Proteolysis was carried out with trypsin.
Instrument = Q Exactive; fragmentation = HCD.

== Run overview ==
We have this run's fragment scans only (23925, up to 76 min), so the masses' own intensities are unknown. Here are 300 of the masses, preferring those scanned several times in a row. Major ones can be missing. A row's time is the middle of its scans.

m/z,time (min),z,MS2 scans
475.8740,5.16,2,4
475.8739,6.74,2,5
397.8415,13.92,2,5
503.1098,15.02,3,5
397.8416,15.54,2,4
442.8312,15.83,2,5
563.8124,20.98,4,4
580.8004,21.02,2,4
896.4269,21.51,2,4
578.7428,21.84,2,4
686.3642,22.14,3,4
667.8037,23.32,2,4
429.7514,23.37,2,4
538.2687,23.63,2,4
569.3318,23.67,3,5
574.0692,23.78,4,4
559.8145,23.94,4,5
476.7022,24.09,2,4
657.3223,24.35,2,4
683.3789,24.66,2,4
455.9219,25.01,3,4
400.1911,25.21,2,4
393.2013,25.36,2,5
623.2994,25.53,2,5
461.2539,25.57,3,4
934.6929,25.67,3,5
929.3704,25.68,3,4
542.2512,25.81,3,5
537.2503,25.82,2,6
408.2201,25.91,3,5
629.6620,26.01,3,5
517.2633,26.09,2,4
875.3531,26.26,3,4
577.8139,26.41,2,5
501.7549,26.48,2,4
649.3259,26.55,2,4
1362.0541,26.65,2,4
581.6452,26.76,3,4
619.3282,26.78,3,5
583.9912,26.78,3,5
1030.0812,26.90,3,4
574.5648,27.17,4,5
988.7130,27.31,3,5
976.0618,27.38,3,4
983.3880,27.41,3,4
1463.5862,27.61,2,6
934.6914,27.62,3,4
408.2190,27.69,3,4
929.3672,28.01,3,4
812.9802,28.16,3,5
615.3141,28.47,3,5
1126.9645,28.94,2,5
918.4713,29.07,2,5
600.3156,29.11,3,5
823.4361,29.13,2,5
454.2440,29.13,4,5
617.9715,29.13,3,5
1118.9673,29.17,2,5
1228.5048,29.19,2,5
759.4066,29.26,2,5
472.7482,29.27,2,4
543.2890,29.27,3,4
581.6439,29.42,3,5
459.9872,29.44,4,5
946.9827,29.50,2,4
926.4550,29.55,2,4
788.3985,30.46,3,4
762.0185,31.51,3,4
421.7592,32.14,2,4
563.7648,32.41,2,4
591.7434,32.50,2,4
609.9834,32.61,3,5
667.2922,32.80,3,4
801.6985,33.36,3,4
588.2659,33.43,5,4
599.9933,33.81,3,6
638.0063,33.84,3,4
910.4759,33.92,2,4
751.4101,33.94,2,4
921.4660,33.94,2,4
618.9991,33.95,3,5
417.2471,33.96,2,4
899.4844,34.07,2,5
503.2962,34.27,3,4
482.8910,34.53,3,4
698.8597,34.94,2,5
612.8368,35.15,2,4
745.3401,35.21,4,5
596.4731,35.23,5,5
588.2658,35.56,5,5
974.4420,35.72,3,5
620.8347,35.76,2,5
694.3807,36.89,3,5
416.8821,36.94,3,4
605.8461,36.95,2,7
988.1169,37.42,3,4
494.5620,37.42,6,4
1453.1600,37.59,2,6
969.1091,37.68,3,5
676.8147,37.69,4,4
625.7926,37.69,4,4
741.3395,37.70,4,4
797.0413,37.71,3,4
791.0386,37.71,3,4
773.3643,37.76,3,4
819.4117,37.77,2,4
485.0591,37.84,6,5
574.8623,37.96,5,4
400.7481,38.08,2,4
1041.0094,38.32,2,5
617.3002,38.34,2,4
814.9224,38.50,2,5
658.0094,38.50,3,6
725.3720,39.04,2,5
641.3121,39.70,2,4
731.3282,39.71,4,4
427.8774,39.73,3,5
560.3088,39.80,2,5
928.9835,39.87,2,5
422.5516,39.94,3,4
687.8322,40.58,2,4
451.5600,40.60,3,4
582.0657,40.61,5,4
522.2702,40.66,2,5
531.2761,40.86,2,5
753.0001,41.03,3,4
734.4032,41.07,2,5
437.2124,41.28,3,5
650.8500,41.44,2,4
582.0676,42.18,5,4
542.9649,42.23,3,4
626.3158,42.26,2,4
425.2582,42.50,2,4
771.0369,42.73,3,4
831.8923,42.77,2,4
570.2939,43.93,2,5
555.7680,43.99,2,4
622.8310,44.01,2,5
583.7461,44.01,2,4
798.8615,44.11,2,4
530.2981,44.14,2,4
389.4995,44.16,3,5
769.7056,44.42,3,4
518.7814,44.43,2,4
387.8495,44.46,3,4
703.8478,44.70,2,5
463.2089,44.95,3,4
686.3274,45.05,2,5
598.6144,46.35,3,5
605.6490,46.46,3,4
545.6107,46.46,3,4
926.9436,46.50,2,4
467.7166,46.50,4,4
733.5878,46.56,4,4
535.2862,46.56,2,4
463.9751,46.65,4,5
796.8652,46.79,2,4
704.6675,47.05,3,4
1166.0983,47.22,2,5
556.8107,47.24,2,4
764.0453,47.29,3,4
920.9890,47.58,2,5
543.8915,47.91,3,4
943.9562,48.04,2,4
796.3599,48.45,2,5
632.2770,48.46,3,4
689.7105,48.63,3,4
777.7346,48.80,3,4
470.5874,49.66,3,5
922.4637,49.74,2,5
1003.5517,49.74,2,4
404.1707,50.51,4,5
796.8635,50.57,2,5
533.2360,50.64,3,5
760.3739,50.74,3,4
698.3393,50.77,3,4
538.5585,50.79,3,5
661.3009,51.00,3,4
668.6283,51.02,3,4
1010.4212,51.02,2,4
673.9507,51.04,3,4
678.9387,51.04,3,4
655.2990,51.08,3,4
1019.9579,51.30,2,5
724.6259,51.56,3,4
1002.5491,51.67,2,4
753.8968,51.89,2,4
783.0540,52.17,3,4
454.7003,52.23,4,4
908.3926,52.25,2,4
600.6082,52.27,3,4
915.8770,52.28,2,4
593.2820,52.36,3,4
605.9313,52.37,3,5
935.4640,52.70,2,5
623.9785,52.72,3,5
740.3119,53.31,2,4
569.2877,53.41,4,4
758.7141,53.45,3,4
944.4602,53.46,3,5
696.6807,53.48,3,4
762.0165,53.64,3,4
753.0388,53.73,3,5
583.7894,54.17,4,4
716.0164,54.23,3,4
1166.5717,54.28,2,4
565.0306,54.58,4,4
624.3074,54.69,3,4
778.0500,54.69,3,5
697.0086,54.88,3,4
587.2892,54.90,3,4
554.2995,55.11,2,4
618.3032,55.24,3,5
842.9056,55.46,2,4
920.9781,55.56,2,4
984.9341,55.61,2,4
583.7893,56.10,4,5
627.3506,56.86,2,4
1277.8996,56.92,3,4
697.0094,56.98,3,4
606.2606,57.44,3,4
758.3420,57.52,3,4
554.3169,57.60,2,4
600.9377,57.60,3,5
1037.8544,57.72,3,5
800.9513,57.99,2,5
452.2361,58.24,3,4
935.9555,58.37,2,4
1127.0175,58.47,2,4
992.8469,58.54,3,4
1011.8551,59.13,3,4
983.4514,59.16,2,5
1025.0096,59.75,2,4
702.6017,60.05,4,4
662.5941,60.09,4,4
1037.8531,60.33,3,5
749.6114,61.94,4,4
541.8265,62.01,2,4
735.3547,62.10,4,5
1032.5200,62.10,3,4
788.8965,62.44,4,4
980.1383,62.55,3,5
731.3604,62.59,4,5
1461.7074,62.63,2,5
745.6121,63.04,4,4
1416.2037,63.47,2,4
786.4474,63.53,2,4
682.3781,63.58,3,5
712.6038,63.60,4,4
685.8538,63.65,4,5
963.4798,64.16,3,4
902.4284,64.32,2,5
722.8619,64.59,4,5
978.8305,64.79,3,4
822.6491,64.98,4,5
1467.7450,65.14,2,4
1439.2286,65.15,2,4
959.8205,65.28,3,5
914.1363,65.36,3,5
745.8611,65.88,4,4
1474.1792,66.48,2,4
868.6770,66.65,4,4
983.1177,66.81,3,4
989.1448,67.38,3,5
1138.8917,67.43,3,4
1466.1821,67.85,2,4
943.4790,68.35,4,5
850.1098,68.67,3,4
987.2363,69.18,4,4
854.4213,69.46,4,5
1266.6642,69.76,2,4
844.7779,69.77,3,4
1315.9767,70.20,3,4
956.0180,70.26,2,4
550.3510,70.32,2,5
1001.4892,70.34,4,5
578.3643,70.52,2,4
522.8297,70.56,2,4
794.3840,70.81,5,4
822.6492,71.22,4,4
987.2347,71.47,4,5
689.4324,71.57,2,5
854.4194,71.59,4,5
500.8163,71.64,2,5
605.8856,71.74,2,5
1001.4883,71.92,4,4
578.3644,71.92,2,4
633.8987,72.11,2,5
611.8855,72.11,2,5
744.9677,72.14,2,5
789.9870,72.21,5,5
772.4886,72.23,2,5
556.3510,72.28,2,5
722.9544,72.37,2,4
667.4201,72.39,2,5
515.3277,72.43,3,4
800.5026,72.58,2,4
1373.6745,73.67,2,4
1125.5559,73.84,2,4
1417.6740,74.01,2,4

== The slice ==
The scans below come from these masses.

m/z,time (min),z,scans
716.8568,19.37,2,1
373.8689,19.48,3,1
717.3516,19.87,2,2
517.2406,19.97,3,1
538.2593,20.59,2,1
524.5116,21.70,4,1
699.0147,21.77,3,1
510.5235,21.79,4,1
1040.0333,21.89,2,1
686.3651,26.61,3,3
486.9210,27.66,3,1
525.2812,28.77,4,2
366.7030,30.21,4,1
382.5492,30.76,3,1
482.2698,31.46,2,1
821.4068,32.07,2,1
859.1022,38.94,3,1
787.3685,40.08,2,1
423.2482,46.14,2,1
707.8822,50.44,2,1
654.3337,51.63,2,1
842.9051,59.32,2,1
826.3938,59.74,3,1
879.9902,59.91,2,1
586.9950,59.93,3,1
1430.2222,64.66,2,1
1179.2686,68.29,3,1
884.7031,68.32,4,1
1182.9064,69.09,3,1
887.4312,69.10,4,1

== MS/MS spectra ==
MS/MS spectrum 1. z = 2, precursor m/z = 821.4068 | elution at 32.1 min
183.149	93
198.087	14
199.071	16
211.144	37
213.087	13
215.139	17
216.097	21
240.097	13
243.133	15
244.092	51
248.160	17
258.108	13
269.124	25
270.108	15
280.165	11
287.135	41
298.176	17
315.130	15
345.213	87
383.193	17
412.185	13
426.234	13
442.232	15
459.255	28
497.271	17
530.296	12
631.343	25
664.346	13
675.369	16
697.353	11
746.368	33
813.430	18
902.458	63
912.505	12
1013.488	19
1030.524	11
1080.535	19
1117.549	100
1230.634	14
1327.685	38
Peak annotations:
int. PI-CO 183.149
int. PI 211.144
a3+ 216.097
b3+ 244.092
y2+ 248.160
int. PIS-H2O 280.165
a4+ 287.135
int. PIS 298.176
b4+ 315.130
y3+ 345.213
b5+ 412.185
int. PISQ 426.234
y4-NH3+ 442.232
y4+ 459.255
y5+ 530.296
y6+ 631.343
y13++ 664.346
y7+ 746.368
y9+ 902.458
y10-NH3+ 1013.488
y10+ 1030.524
y11+ 1117.549
y12+ 1230.634
y13+ 1327.685
Plausible peptides:
#1 AN(+0.98)GAPISQGVDTANPTK	0.98

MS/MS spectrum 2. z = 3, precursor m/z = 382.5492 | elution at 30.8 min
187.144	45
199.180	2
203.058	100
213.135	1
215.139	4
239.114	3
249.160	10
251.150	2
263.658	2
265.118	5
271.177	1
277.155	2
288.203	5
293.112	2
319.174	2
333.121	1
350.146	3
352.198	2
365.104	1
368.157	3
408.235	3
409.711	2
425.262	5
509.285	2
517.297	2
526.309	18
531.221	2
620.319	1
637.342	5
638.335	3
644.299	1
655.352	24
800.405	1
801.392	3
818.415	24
Peak annotations:
a2+ 187.144
y3++ 213.135
b2+ 215.139
int. TH 239.114
int. IY-CO 249.160
int. HL 251.150
y4++ 263.658
int. YE-CO 265.118
y2-NH3+ 271.177
int. IY 277.155
y2+ 288.203
int. YE 293.112
y5-H2O++ 319.174
int. ETH-H2O 350.146
int. THL 352.198
int. ETH 368.157
y3-NH3+ 408.235
y6++ 409.711
y3+ 425.262
y4-NH3+ 509.285
y4+ 526.309
int. YETH 531.221
y5-H2O+ 637.342
y5+ 655.352
y6-H2O+ 800.405
y6-NH3+ 801.392
y6+ 818.415
Plausible peptides:
#1 TIIYETHLR	0.99

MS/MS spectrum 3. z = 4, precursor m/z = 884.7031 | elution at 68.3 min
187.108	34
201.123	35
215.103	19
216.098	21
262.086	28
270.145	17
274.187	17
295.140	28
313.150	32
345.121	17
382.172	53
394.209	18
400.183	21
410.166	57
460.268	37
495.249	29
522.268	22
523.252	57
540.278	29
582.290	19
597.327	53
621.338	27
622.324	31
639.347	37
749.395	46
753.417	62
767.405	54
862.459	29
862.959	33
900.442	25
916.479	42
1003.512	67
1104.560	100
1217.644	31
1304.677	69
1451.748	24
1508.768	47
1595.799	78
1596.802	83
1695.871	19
Peak annotations:
int. VS 187.108
int. SL 201.123
b2+ 216.098
int. TC(+57.02) 262.086
y2+ 274.187
int. QPS-H2O 295.140
int. QPS 313.150
int. PSQS 400.183
b5-NH3+ 410.166
y3+ 460.268
b6-H2O+ 522.268
b6-NH3+ 523.252
b6+ 540.278
y4+ 597.327
b7-H2O+ 621.338
b7-NH3+ 622.324
b7+ 639.347
b8-H2O+ 749.395
y6+ 753.417
b8+ 767.405
y7+ 916.479
y8+ 1003.512
y9+ 1104.560
y10+ 1217.644
y11+ 1304.677
y12+ 1451.748
y13+ 1508.768
y14+ 1595.799
y14+ M+1 1596.802
Plausible peptides:
#1 QSGPGLVQPSQSLSITC(+57.02)TVSGFSLTSYGVHWVR	0.99

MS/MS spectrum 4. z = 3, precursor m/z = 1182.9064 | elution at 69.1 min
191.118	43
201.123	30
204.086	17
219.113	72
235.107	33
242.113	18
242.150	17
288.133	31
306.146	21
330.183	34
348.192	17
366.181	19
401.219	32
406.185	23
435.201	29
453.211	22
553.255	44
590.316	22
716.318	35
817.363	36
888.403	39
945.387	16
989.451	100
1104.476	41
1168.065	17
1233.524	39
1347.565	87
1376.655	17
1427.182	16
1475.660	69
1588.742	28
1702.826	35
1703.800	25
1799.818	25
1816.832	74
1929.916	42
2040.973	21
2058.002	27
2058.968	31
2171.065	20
Peak annotations:
a2+ 191.118
int. SL 201.123
b2+ 219.113
int. FS 235.107
int. LQ 242.150
int. AFS-H2O 288.133
int. AFS 306.146
int. FSL-H2O 330.183
int. FSL 348.192
b3+ 366.181
y3+ 406.185
b4-H2O+ 435.201
b4+ 453.211
y4+ 553.255
y5+ 716.318
y6+ 817.363
y7+ 888.403
y8+ 989.451
y9+ 1104.476
y10+ 1233.524
y11+ 1347.565
y12+ 1475.660
y13+ 1588.742
y15-NH3+ 1799.818
y15+ 1816.832
y16+ 1929.916
y18+ 2171.065
Plausible peptides:
#1 FAFSLETSASTAYLQINNLKNEDTATYFC(+57.02)AR	0.99

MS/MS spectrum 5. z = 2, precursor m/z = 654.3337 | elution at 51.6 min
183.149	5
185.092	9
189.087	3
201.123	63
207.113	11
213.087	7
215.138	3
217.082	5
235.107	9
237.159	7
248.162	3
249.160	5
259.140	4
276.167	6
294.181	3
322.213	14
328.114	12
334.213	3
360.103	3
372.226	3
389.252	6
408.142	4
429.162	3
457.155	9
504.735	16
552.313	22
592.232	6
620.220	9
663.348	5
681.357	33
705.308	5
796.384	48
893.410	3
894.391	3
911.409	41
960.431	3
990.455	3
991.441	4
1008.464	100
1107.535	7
Peak annotations:
int. PD-CO 185.092
b2+ 201.123
int. PD 213.087
int. LT 215.138
y2-NH3+ 259.140
y2+ 276.167
int. PDD 328.114
int. DDE 360.103
y3-NH3+ 372.226
y3+ 389.252
int. DEY 408.142
int. PDDE 457.155
y8++ 504.735
y4+ 552.313
int. PDDEY 620.220
y5-H2O+ 663.348
y5+ 681.357
y6+ 796.384
y7-NH3+ 894.391
y7+ 911.409
y8-H2O+ 990.455
y8-NH3+ 991.441
y8+ 1008.464
y9+ 1107.535
Plausible peptides:
#1 SLVPDDEYLTR	0.90

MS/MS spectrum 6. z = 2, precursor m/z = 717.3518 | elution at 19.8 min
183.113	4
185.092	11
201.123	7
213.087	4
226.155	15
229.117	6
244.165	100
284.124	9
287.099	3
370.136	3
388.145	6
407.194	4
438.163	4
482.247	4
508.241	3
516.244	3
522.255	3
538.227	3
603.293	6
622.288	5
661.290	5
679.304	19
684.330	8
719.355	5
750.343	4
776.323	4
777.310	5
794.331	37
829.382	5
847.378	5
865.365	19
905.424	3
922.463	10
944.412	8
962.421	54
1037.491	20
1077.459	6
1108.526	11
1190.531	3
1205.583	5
Peak annotations:
a2+ 201.123
y2-H2O+ 226.155
b2+ 229.117
y2+ 244.165
int. DPA 284.124
int. N(+0.98)GN 287.099
int. N(+0.98)GNT 388.145
int. KYD 407.194
int. TKYD 508.241
y4+ 522.255
y11++ 603.293
y8+ 922.463
y9+ 1037.491
y10+ 1108.526
b11+ 1190.531
y11+ 1205.583
Plausible peptides:
#1 IDPAN(+0.98)GNTKYDPK	0.98

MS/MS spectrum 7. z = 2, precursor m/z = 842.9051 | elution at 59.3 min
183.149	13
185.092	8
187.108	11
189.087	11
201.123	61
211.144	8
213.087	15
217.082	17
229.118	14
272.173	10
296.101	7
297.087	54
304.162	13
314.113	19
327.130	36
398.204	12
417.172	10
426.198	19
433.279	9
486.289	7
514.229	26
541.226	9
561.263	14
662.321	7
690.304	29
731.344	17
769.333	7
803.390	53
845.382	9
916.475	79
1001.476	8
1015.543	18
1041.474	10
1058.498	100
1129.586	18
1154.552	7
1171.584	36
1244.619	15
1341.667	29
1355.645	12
Peak annotations:
int. DP-CO 185.092
a2+ 201.123
int. DP 213.087
b2+ 229.118
y2+ 304.162
int. PN(+0.98)N 327.130
int. PN(+0.98)NV 426.198
y4+ 561.263
y5+ 690.304
b7+ 769.333
y6+ 803.390
y7+ 916.475
y8+ 1015.543
y9+ 1129.586
y10+ 1244.619
y11+ 1341.667
Plausible peptides:
#1 DLDPN(+0.98)NVIIEQEER	0.98

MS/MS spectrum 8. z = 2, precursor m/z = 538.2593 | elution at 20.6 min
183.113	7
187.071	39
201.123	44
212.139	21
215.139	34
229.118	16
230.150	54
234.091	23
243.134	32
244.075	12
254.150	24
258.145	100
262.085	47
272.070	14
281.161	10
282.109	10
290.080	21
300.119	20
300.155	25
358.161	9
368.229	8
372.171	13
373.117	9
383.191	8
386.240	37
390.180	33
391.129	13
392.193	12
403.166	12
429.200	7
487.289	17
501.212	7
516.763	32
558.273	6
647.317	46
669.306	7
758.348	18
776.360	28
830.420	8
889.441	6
Peak annotations:
b2+ 187.071
y3+ 258.145
b3+ 300.155
int. DLE 358.161
y4-H2O+ 368.229
int. C(+57.02)TK-H2O 372.171
int. EC(+57.02)T-H2O 373.117
y4+ 386.240
int. C(+57.02)TK 390.180
int. EC(+57.02)T 391.129
int. LEC(+57.02) 403.166
b4+ 429.200
y5+ 487.289
y6+ 647.317
y7-H2O+ 758.348
y7+ 776.360
y8+ 889.441
Plausible peptides:
#1 ADLEC(+57.02)TKPAA	0.99

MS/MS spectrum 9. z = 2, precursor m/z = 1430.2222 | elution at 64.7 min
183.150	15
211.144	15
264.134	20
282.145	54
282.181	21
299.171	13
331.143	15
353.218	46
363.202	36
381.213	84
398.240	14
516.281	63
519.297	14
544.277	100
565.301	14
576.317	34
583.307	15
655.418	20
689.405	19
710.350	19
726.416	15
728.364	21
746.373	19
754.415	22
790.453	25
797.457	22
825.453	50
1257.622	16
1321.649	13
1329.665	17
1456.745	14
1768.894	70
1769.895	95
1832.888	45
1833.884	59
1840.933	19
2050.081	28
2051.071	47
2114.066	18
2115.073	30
Peak annotations:
b3-H2O+ 282.145
int. PLA 282.181
int. LGC(+57.02) 331.143
int. PPSV 381.213
y4+ 519.297
int. PPSVY 544.277
b6-H2O+ 565.301
y5+ 576.317
b6+ 583.307
y6+ 689.405
b7-H2O+ 728.364
b7+ 746.373
y7+ 790.453
y12+ 1321.649
y14-CH4SO+ 1456.745
y18-CH4SO+ 1768.894
y18-CH4SO+ M+1 1769.895
y18+ 1832.888
y18+ M+1 1833.884
y21+ 2114.066
y21+ M+1 2115.073
Plausible peptides:
#1 TTPPSVYPLAPGSAAQTN(-17.03)SM(+15.99)VTLGC(+57.02)LVK	0.35

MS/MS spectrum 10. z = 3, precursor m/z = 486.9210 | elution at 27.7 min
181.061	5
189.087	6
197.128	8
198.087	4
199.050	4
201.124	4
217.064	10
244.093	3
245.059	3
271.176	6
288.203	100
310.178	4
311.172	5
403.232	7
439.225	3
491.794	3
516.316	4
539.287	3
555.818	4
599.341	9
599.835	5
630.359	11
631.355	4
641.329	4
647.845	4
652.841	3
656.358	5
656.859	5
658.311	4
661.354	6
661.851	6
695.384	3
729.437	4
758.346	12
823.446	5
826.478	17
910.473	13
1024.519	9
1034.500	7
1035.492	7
Peak annotations:
int. PV 197.128
b2-CH4SO+ 198.087
b2-NH3+ 245.059
y2-NH3+ 271.176
y2+ 288.203
int. PVN 311.172
y3+ 403.232
y8++ 491.794
y4+ 516.316
int. PVNLD 539.287
y9++ 555.818
y10++ 599.341
y5+ 630.359
y11-NH3++ 647.845
y11++ 656.358
y11++ M+1 656.859
y6+ 729.437
y7+ 826.478
Plausible peptides:
#1 M(+15.99)NSQRPVNLDLR	0.99

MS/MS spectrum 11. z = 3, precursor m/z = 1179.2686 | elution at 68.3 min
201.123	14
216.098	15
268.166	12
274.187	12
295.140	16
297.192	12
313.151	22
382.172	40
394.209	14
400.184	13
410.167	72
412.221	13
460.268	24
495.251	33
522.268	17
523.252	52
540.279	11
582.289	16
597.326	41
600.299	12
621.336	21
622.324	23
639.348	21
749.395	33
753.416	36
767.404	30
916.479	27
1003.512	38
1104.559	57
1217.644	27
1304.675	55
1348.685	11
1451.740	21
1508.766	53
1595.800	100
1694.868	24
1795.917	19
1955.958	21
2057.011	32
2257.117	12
The same neutral mass as scan 3, in a different charge state and at about the same time. Recurring here: scan 3's y7+, y8+, y9+, y10+, y11+, y12+, y13+ and y14+.
Peak annotations:
int. SL 201.123
b2+ 216.098
int. PGL 268.166
y2+ 274.187
int. QPS-H2O 295.140
int. QPS 313.151
int. PSQS 400.184
b5-NH3+ 410.167
int. VQPS 412.221
y3+ 460.268
b6-H2O+ 522.268
b6-NH3+ 523.252
b6+ 540.279
y4+ 597.326
int. PSQSLS 600.299
b7-H2O+ 621.336
b7-NH3+ 622.324
b7+ 639.348
b8-H2O+ 749.395
y6+ 753.416
b8+ 767.404
y7+ 916.479
y8+ 1003.512
y9+ 1104.559
y10+ 1217.644
y11+ 1304.675
b14-H2O+ 1348.685
y12+ 1451.740
y13+ 1508.766
y14+ 1595.800
y15+ 1694.868
y16+ 1795.917
y17+ 1955.958
y18+ 2057.011
y20+ 2257.117
Plausible peptides:
#1 QSGPGLVQPSQSLSITC(+57.02)TVSGFSLTSYGVHWVR	0.99

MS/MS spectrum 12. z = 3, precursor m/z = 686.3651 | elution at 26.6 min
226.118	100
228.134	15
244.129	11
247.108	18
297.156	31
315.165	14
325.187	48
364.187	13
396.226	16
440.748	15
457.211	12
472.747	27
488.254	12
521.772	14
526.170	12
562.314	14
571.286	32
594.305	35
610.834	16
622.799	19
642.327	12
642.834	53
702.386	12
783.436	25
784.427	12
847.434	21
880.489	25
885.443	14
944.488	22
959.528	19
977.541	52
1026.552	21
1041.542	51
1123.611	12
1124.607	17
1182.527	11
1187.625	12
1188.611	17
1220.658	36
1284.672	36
Peak annotations:
y2-H2O+ 244.129
b3+ 297.156
int. AKD 315.165
int. PQV 325.187
int. VYT 364.187
b4+ 396.226
y8-H2O++ 488.254
y10-CH4SO++ 562.314
y10++ 594.305
y11-CH4SO++ 610.834
b6-H2O+ 642.327
y11++ 642.834
int. PQVYTI 702.386
y10-CH4SO+ 1123.611
y10-CH4SO+ M+1 1124.607
y10+ 1187.625
y11-CH4SO+ 1220.658
y11+ 1284.672
Plausible peptides:
#1 APQVYTIPPPKEQM(+15.99)AKDK	0.40

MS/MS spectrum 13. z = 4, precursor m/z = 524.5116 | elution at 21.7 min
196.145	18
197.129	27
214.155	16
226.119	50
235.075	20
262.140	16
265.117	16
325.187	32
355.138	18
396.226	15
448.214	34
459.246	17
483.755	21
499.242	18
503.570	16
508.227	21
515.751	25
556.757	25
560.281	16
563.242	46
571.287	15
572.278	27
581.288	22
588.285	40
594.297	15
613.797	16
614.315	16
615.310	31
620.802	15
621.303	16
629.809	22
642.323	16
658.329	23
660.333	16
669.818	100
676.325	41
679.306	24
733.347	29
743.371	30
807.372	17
Peak annotations: -
Plausible peptides: unidentified

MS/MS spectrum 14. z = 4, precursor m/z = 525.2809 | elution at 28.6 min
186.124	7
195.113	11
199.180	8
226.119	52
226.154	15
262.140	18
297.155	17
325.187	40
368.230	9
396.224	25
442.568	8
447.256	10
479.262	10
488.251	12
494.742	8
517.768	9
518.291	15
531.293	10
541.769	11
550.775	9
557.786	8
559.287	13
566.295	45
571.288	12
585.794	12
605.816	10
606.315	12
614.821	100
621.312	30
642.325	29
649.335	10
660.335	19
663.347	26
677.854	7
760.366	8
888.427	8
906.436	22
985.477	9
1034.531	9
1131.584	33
Peak annotations:
int. PP 195.113
int. PQ 226.119
int. PK 226.154
y2+ 262.140
b3+ 297.155
int. PQV 325.187
a4+ 368.230
b4+ 396.224
y11+++ 442.568
y3+ 447.256
int. PQVY 488.251
y8++ 517.768
y4+ 518.291
a5+ 531.293
y9-NH3++ 557.786
b5+ 559.287
y9++ 566.295
y10-H2O++ 605.816
y10-H2O++ M+1 606.315
y10++ 614.821
b6-H2O+ 642.325
y5+ 649.335
b6+ 660.335
y11++ 663.347
y6-NH3+ 760.366
y7-H2O+ 888.427
y7+ 906.436
y8+ 1034.531
y9+ 1131.584
Plausible peptides:
#1 APQVYTIPPPKEQMAK(+57.02)DK	0.75

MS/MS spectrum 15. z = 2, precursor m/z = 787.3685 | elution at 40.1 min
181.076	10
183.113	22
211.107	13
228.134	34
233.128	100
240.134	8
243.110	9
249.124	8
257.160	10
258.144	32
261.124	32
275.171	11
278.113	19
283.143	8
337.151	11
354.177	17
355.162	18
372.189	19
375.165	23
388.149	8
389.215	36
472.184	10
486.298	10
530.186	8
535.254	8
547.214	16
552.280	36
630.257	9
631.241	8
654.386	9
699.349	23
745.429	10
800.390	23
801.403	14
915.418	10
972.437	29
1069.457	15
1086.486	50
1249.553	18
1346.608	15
Peak annotations:
b2-NH3+ 211.107
b2+ 228.134
int. PY-CO 233.128
int. NQ 243.110
int. TF 249.124
y2-H2O+ 257.160
y2-NH3+ 258.144
int. PY 261.124
y2+ 275.171
int. YN 278.113
y3-NH3+ 372.189
int. NPY 375.165
int. NGDT 388.149
y3+ 389.215
y4-NH3+ 535.254
int. PYNGD 547.214
y4+ 552.280
y5+ 699.349
y6+ 800.390
y7+ 915.418
y8+ 972.437
y9-NH3+ 1069.457
y9+ 1086.486
y10+ 1249.553
y11+ 1346.608
Plausible peptides:
#1 INPYNGDTFYNQK	0.99

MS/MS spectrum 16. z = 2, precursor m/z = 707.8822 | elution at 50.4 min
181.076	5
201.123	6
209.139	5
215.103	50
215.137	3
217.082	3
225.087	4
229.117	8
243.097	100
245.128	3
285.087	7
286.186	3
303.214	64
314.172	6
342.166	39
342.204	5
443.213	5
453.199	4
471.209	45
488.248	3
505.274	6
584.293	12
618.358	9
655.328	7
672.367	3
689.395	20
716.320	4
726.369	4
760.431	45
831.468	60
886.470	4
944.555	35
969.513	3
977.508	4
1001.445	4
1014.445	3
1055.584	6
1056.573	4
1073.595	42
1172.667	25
Peak annotations:
int. LS 201.123
a2+ 215.103
b2-H2O+ 225.087
int. EV 229.117
b2+ 243.097
y2-NH3+ 286.186
y2+ 303.214
a3+ 314.172
b3+ 342.166
int. VEL 342.204
a4+ 443.213
b4-H2O+ 453.199
b4+ 471.209
y4-NH3+ 488.248
y4+ 505.274
b5+ 584.293
y5+ 618.358
b6+ 655.328
y6-NH3+ 672.367
y6+ 689.395
b7+ 726.369
y7+ 760.431
y8+ 831.468
y9+ 944.555
y10-H2O+ 1055.584
y10-NH3+ 1056.573
y10+ 1073.595
y11+ 1172.667
Plausible peptides:
#1 (+26.02)-SEVELAAALSDKR	0.90

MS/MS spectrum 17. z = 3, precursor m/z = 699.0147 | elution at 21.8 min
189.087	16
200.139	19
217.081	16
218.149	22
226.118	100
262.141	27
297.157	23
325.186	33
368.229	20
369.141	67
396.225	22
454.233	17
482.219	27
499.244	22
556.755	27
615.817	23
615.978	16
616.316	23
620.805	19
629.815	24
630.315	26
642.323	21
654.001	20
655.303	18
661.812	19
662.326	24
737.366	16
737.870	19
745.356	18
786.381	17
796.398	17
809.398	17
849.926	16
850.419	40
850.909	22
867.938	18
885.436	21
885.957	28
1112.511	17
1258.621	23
Peak annotations:
y2+ 262.141
b3+ 297.157
a4+ 368.229
b4+ 396.225
y11-CH4SO++ 629.815
y11-CH4SO++ M+1 630.315
b6-H2O+ 642.323
y11++ 661.812
y11-CH4SO+ 1258.621
Plausible peptides:
#1 APQVYTIPPPKEQM(+15.99)AKDK with a calcium ion in place of two protons (+37.947 Da); the site is not settled	0.15
#2 APQVYTIPP(+15.99)PKEQMAKDK + a calcium ion in place of two protons (+37.947 Da) (site open)	0.10
#3 APQVYTIP(+15.99)PPKEQMAKDK, carrying a calcium ion in place of two protons (+37.947 Da) at an undetermined site	0.10

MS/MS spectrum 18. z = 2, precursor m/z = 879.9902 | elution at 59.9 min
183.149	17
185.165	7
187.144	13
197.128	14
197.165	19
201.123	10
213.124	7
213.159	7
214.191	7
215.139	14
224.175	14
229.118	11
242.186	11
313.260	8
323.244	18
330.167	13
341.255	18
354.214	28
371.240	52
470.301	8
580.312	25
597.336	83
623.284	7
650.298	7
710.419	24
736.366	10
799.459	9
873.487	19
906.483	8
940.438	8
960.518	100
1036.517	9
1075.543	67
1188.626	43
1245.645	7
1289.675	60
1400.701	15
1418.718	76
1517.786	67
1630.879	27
Peak annotations: -
Plausible peptides: no reliable match

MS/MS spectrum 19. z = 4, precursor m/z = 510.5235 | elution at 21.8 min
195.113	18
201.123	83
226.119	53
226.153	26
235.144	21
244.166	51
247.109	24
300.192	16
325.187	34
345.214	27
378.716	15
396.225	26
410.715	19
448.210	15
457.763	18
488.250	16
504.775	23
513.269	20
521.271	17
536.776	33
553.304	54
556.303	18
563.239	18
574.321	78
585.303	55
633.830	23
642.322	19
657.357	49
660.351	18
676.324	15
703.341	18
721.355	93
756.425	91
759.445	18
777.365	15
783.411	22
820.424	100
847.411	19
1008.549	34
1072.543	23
Peak annotations:
y2-H2O+ 226.119
int. PQV 325.187
b4+ 396.225
y8++ 488.250
y9-CH4SO++ 504.775
y9++ 536.776
y10-CH4SO++ 553.304
y10++ 585.303
y11++ 633.830
b6-H2O+ 642.322
y9-CH4SO+ 1008.549
y9+ 1072.543
Plausible peptides:
#1 APQVYTIPPPKEQM(+15.99)AKD(-18.01)K	0.35

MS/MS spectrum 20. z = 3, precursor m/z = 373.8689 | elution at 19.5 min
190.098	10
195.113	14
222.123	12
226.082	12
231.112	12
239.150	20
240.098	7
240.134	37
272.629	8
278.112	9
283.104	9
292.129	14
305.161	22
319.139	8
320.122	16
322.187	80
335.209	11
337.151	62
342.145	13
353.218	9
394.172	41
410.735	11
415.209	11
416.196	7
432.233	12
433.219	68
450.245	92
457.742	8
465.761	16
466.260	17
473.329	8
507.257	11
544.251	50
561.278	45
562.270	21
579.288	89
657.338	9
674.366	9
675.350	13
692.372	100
Peak annotations:
b3-NH3+ 283.104
y2-NH3+ 305.161
y2+ 322.187
y6++ 410.735
y3-H2O+ 432.233
y3-NH3+ 433.219
y3+ 450.245
y7-H2O++ 465.761
y7-H2O++ M+1 466.260
y4-H2O+ 561.278
y4+ 579.288
y5-H2O+ 674.366
y5-NH3+ 675.350
y5+ 692.372
Plausible peptides:
#1 GNQKLEQFR	0.99

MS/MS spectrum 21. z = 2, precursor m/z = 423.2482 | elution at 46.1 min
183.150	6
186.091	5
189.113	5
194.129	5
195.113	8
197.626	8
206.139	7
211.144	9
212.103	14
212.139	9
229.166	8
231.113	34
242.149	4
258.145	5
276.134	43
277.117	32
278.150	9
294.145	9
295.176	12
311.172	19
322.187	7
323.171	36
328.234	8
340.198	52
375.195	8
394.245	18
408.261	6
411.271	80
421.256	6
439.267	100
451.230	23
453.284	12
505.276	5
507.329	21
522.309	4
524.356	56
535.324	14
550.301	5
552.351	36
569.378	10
Peak annotations:
b2-H2O+ 194.129
b2-NH3+ 195.113
b2+ 212.139
int. IQ 242.149
y2-H2O+ 276.134
y2-NH3+ 277.117
y2+ 294.145
b3-H2O+ 322.187
b3-NH3+ 323.171
b3+ 340.198
a4+ 411.271
b4-H2O+ 421.256
b4+ 439.267
a5+ 524.356
b5-NH3+ 535.324
b5+ 552.351
Plausible peptides:
#1 (+26.02)-KGQVIQF	0.85

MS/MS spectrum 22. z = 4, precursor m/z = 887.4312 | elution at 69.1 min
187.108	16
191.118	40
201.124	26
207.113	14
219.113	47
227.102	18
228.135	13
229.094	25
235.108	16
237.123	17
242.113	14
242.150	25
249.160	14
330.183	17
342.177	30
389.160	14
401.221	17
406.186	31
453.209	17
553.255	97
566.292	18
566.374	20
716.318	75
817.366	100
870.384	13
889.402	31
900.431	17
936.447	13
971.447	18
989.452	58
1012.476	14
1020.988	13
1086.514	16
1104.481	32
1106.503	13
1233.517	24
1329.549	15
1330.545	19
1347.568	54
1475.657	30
Same neutral mass as scan 4, at another charge and at about the same time. Recurring here: scan 4's y4+, y5+, y6+, y8+, y9+, y10+, y11+ and y12+.
Peak annotations:
a2+ 191.118
int. SL 201.124
int. FS-CO 207.113
b2+ 219.113
int. IN 228.135
int. NN 229.094
int. FS 235.108
int. LQ 242.150
int. INN 342.177
y3-NH3+ 389.160
y3+ 406.186
b4+ 453.209
y4+ 553.255
b5+ 566.292
y5+ 716.318
y6+ 817.366
y7-H2O+ 870.384
b9-H2O+ 936.447
y8-H2O+ 971.447
y8+ 989.452
y17-NH3++ 1020.988
y9+ 1104.481
y10+ 1233.517
y11-H2O+ 1329.549
y11-NH3+ 1330.545
y11+ 1347.568
y12+ 1475.657
Plausible peptides:
#1 FAFSLETSASTAYLQINNLKNEDTATYFC(+57.02)AR	0.90

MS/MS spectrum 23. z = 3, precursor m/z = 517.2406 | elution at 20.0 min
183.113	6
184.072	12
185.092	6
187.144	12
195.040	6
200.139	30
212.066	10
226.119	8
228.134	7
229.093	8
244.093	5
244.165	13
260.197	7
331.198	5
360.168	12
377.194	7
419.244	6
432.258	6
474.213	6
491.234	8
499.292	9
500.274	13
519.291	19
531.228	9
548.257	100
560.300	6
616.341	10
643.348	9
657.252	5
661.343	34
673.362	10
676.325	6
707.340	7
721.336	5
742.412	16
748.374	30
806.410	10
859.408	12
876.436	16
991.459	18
Peak annotations:
b2-NH3+ 212.066
b2+ 229.093
int. DQ 244.093
y2-NH3+ 360.168
y2+ 377.194
y3-NH3+ 474.213
y3+ 491.234
y4-NH3+ 531.228
y4+ 548.257
b6-NH3+ 657.252
y5+ 661.343
y6+ 748.374
y7-NH3+ 859.408
y7+ 876.436
y8+ 991.459
Plausible peptides:
#1 NNSDKDQSLGNW(+15.99)R	0.75

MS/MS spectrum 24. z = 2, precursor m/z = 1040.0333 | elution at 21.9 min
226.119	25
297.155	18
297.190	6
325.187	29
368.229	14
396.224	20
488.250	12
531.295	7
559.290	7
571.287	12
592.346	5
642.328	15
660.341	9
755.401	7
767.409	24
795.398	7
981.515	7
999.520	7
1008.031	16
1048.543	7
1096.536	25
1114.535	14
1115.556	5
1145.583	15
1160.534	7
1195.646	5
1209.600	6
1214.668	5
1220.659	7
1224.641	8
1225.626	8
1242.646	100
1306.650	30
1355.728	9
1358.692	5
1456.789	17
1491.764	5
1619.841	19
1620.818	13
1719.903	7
Peak annotations:
b3+ 297.155
a4+ 368.229
b4+ 396.224
a5+ 531.295
b5+ 559.290
b6-H2O+ 642.328
b6+ 660.341
b7-H2O+ 755.401
parent-CH4SO++ 1008.031
y9-CH4SO+ 1048.543
y10+ 1209.600
y11-CH4SO+ 1242.646
y11+ 1306.650
y12-CH4SO+ 1355.728
y13-CH4SO+ 1456.789
y14-CH4SO+ 1619.841
Plausible peptides:
#1 APQVYTIPPPKEQM(+15.99)AKDK + a sodium ion in place of a proton (+21.982 Da) (site open)	0.35

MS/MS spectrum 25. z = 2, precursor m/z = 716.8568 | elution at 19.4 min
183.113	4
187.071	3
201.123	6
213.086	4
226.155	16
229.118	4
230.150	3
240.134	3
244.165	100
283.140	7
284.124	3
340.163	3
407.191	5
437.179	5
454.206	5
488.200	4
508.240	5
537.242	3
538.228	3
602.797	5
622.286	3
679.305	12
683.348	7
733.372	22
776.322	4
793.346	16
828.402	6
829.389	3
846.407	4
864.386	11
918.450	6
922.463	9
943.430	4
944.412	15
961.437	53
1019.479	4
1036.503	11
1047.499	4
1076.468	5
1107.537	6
Relative to scan 6, the neutral mass is about 0.99 Da lighter. Recurring here: scan 6's b2+, y2+ and y8+. Moved by the same mass, divided by the ion's charge: that scan's y9+ to 1036.503, y10+ to 1107.537, y11++ to 602.797.
Peak annotations:
a2+ 201.123
y2-H2O+ 226.155
b2+ 229.118
y2+ 244.165
int. PAN 283.140
int. DPA 284.124
int. PANG 340.163
int. KYD 407.191
int. PANGN 454.206
int. TKYD 508.240
y11++ 602.797
y8+ 922.463
y9-NH3+ 1019.479
y9+ 1036.503
y10+ 1107.537
Plausible peptides:
#1 IDPANGNTKYDPK	0.90

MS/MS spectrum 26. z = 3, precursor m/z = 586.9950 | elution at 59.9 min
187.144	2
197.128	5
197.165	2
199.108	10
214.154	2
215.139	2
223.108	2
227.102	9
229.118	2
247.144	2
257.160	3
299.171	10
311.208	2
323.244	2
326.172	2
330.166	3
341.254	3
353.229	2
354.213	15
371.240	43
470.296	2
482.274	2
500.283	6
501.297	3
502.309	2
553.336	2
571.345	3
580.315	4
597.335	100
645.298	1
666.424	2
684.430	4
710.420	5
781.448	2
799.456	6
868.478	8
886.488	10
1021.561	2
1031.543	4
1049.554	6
Peak annotations: -
Plausible peptides: no confident match

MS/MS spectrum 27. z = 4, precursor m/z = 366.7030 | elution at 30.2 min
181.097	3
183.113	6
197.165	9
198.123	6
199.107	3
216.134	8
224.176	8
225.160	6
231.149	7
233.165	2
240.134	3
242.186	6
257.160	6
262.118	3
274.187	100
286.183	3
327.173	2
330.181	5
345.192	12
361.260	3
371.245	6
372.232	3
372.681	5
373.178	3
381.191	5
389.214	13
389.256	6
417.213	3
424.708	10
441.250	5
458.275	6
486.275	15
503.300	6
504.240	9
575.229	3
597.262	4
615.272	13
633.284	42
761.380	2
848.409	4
Peak annotations:
int. SK-H2O 198.123
int. SK 216.134
b2-H2O+ 224.176
b2-NH3+ 225.160
b2+ 242.186
y2-NH3+ 257.160
int. FN 262.118
y2+ 274.187
a3+ 361.260
b3-H2O+ 371.245
b3-NH3+ 372.232
y6-NH3++ 372.681
y6++ 381.191
y3+ 389.214
b3+ 389.256
y7++ 424.708
b4-NH3+ 486.275
b4+ 503.300
y4+ 504.240
y5-H2O+ 615.272
y5+ 633.284
y6+ 761.380
y7+ 848.409
Plausible peptides:
#1 KLFNLSKEDDVR	0.99

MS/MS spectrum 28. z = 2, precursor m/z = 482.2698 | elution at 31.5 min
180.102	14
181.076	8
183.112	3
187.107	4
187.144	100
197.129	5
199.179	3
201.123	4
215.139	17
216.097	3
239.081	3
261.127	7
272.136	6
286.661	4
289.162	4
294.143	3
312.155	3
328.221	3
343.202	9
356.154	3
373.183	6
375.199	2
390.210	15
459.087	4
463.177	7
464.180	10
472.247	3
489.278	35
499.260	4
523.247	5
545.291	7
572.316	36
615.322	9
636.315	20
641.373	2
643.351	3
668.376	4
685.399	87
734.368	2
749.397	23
Peak annotations:
int. VT-H2O 183.112
a2+ 187.144
b2-H2O+ 197.129
int. VT 201.123
b2+ 215.139
int. TN 216.097
int. LM(+15.99) 261.127
y2-NH3+ 272.136
y2+ 289.162
b3+ 328.221
y6-CH4SO++ 343.202
y3-NH3+ 373.183
y6++ 375.199
y3+ 390.210
y4-NH3+ 472.247
y4+ 489.278
y5-CH4SO+ 572.316
y5+ 636.315
y6-CH4SO+ 685.399
y6+ 749.397
Plausible peptides:
#1 TILM(+15.99)VTNR	0.99

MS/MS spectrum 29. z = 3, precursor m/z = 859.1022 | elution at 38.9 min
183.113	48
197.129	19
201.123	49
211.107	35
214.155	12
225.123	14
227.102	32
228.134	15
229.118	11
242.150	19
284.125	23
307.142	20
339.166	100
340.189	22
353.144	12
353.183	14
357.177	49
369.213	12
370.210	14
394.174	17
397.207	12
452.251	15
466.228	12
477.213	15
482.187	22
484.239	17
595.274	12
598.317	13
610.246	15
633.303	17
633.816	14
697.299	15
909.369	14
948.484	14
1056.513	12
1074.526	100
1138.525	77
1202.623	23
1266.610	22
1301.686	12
Peak annotations:
a2+ 201.123
b2-H2O+ 211.107
int. QL-CO 214.155
int. PE 227.102
int. VQ 228.134
b2+ 229.118
int. QL 242.150
int. GPE 284.125
y2+ 307.142
b3-H2O+ 339.166
b3+ 357.177
int. QLQ 370.210
y3+ 394.174
int. GPEL 397.207
b4-H2O+ 452.251
y4-CH4SO+ 477.213
b5+ 598.317
y11++ 633.816
y10-CH4SO+ 1074.526
y10+ 1138.525
y11-CH4SO+ 1202.623
y11+ 1266.610
y12-CH4SO+ 1301.686
Plausible peptides:
#1 EVQLQESGPELVKPGASVK(+58.01)M(+15.99)SC(+57.02)K	0.25
#2 EVQLQESGPELVKP(+15.99)GASVK(+58.01)MSC(+57.02)K	0.15

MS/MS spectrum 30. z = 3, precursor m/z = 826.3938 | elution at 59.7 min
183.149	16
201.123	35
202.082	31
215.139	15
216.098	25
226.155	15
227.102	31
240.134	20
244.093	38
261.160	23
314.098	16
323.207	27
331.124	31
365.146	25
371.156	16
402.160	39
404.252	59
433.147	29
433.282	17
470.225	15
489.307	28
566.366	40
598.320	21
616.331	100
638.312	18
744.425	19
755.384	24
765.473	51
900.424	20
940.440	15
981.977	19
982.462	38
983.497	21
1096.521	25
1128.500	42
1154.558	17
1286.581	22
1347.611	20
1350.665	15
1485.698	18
Peak annotations: -
Plausible peptides: none found

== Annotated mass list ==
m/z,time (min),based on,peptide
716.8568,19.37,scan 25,IDPANGNTKYDPK
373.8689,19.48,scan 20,GNQKLEQFR
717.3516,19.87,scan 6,IDPAN(+0.98)GNTKYDPK
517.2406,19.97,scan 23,NNSDKDQSLGNW(+15.99)R (uncertain)
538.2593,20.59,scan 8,ADLEC(+57.02)TKPAA
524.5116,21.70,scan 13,no label
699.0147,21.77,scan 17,"APQVYTIPPPKEQM(+15.99)AKDK and a calcium ion in place of two protons (+37.947 Da), position not fixed by the fragments (only a guess)"
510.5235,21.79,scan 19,APQVYTIPPPKEQM(+15.99)AKD(-18.01)K (only a guess)
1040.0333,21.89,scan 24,APQVYTIPPPKEQM(+15.99)AKDK + a sodium ion in place of a proton (+21.982 Da) (site open) (only a guess)
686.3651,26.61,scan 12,APQVYTIPPPKEQM(+15.99)AKDK (only a guess)
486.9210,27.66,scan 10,M(+15.99)NSQRPVNLDLR
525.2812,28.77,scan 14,APQVYTIPPPKEQMAK(+57.02)DK (uncertain)
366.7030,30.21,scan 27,KLFNLSKEDDVR
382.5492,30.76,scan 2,TIIYETHLR
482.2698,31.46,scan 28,TILM(+15.99)VTNR
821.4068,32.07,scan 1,AN(+0.98)GAPISQGVDTANPTK
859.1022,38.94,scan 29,EVQLQESGPELVKPGASVK(+58.01)M(+15.99)SC(+57.02)K (only a guess)
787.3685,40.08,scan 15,INPYNGDTFYNQK
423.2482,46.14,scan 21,(+26.02)-KGQVIQF
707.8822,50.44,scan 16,(+26.02)-SEVELAAALSDKR
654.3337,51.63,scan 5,SLVPDDEYLTR
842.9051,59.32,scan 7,DLDPN(+0.98)NVIIEQEER
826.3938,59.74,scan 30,no label
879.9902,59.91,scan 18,no label
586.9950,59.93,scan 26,no label
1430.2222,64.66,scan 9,TTPPSVYPLAPGSAAQTN(-17.03)SM(+15.99)VTLGC(+57.02)LVK (only a guess)
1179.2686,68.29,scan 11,QSGPGLVQPSQSLSITC(+57.02)TVSGFSLTSYGVHWVR
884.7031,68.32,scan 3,QSGPGLVQPSQSLSITC(+57.02)TVSGFSLTSYGVHWVR
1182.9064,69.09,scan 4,FAFSLETSASTAYLQINNLKNEDTATYFC(+57.02)AR
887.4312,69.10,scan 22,FAFSLETSASTAYLQINNLKNEDTATYFC(+57.02)AR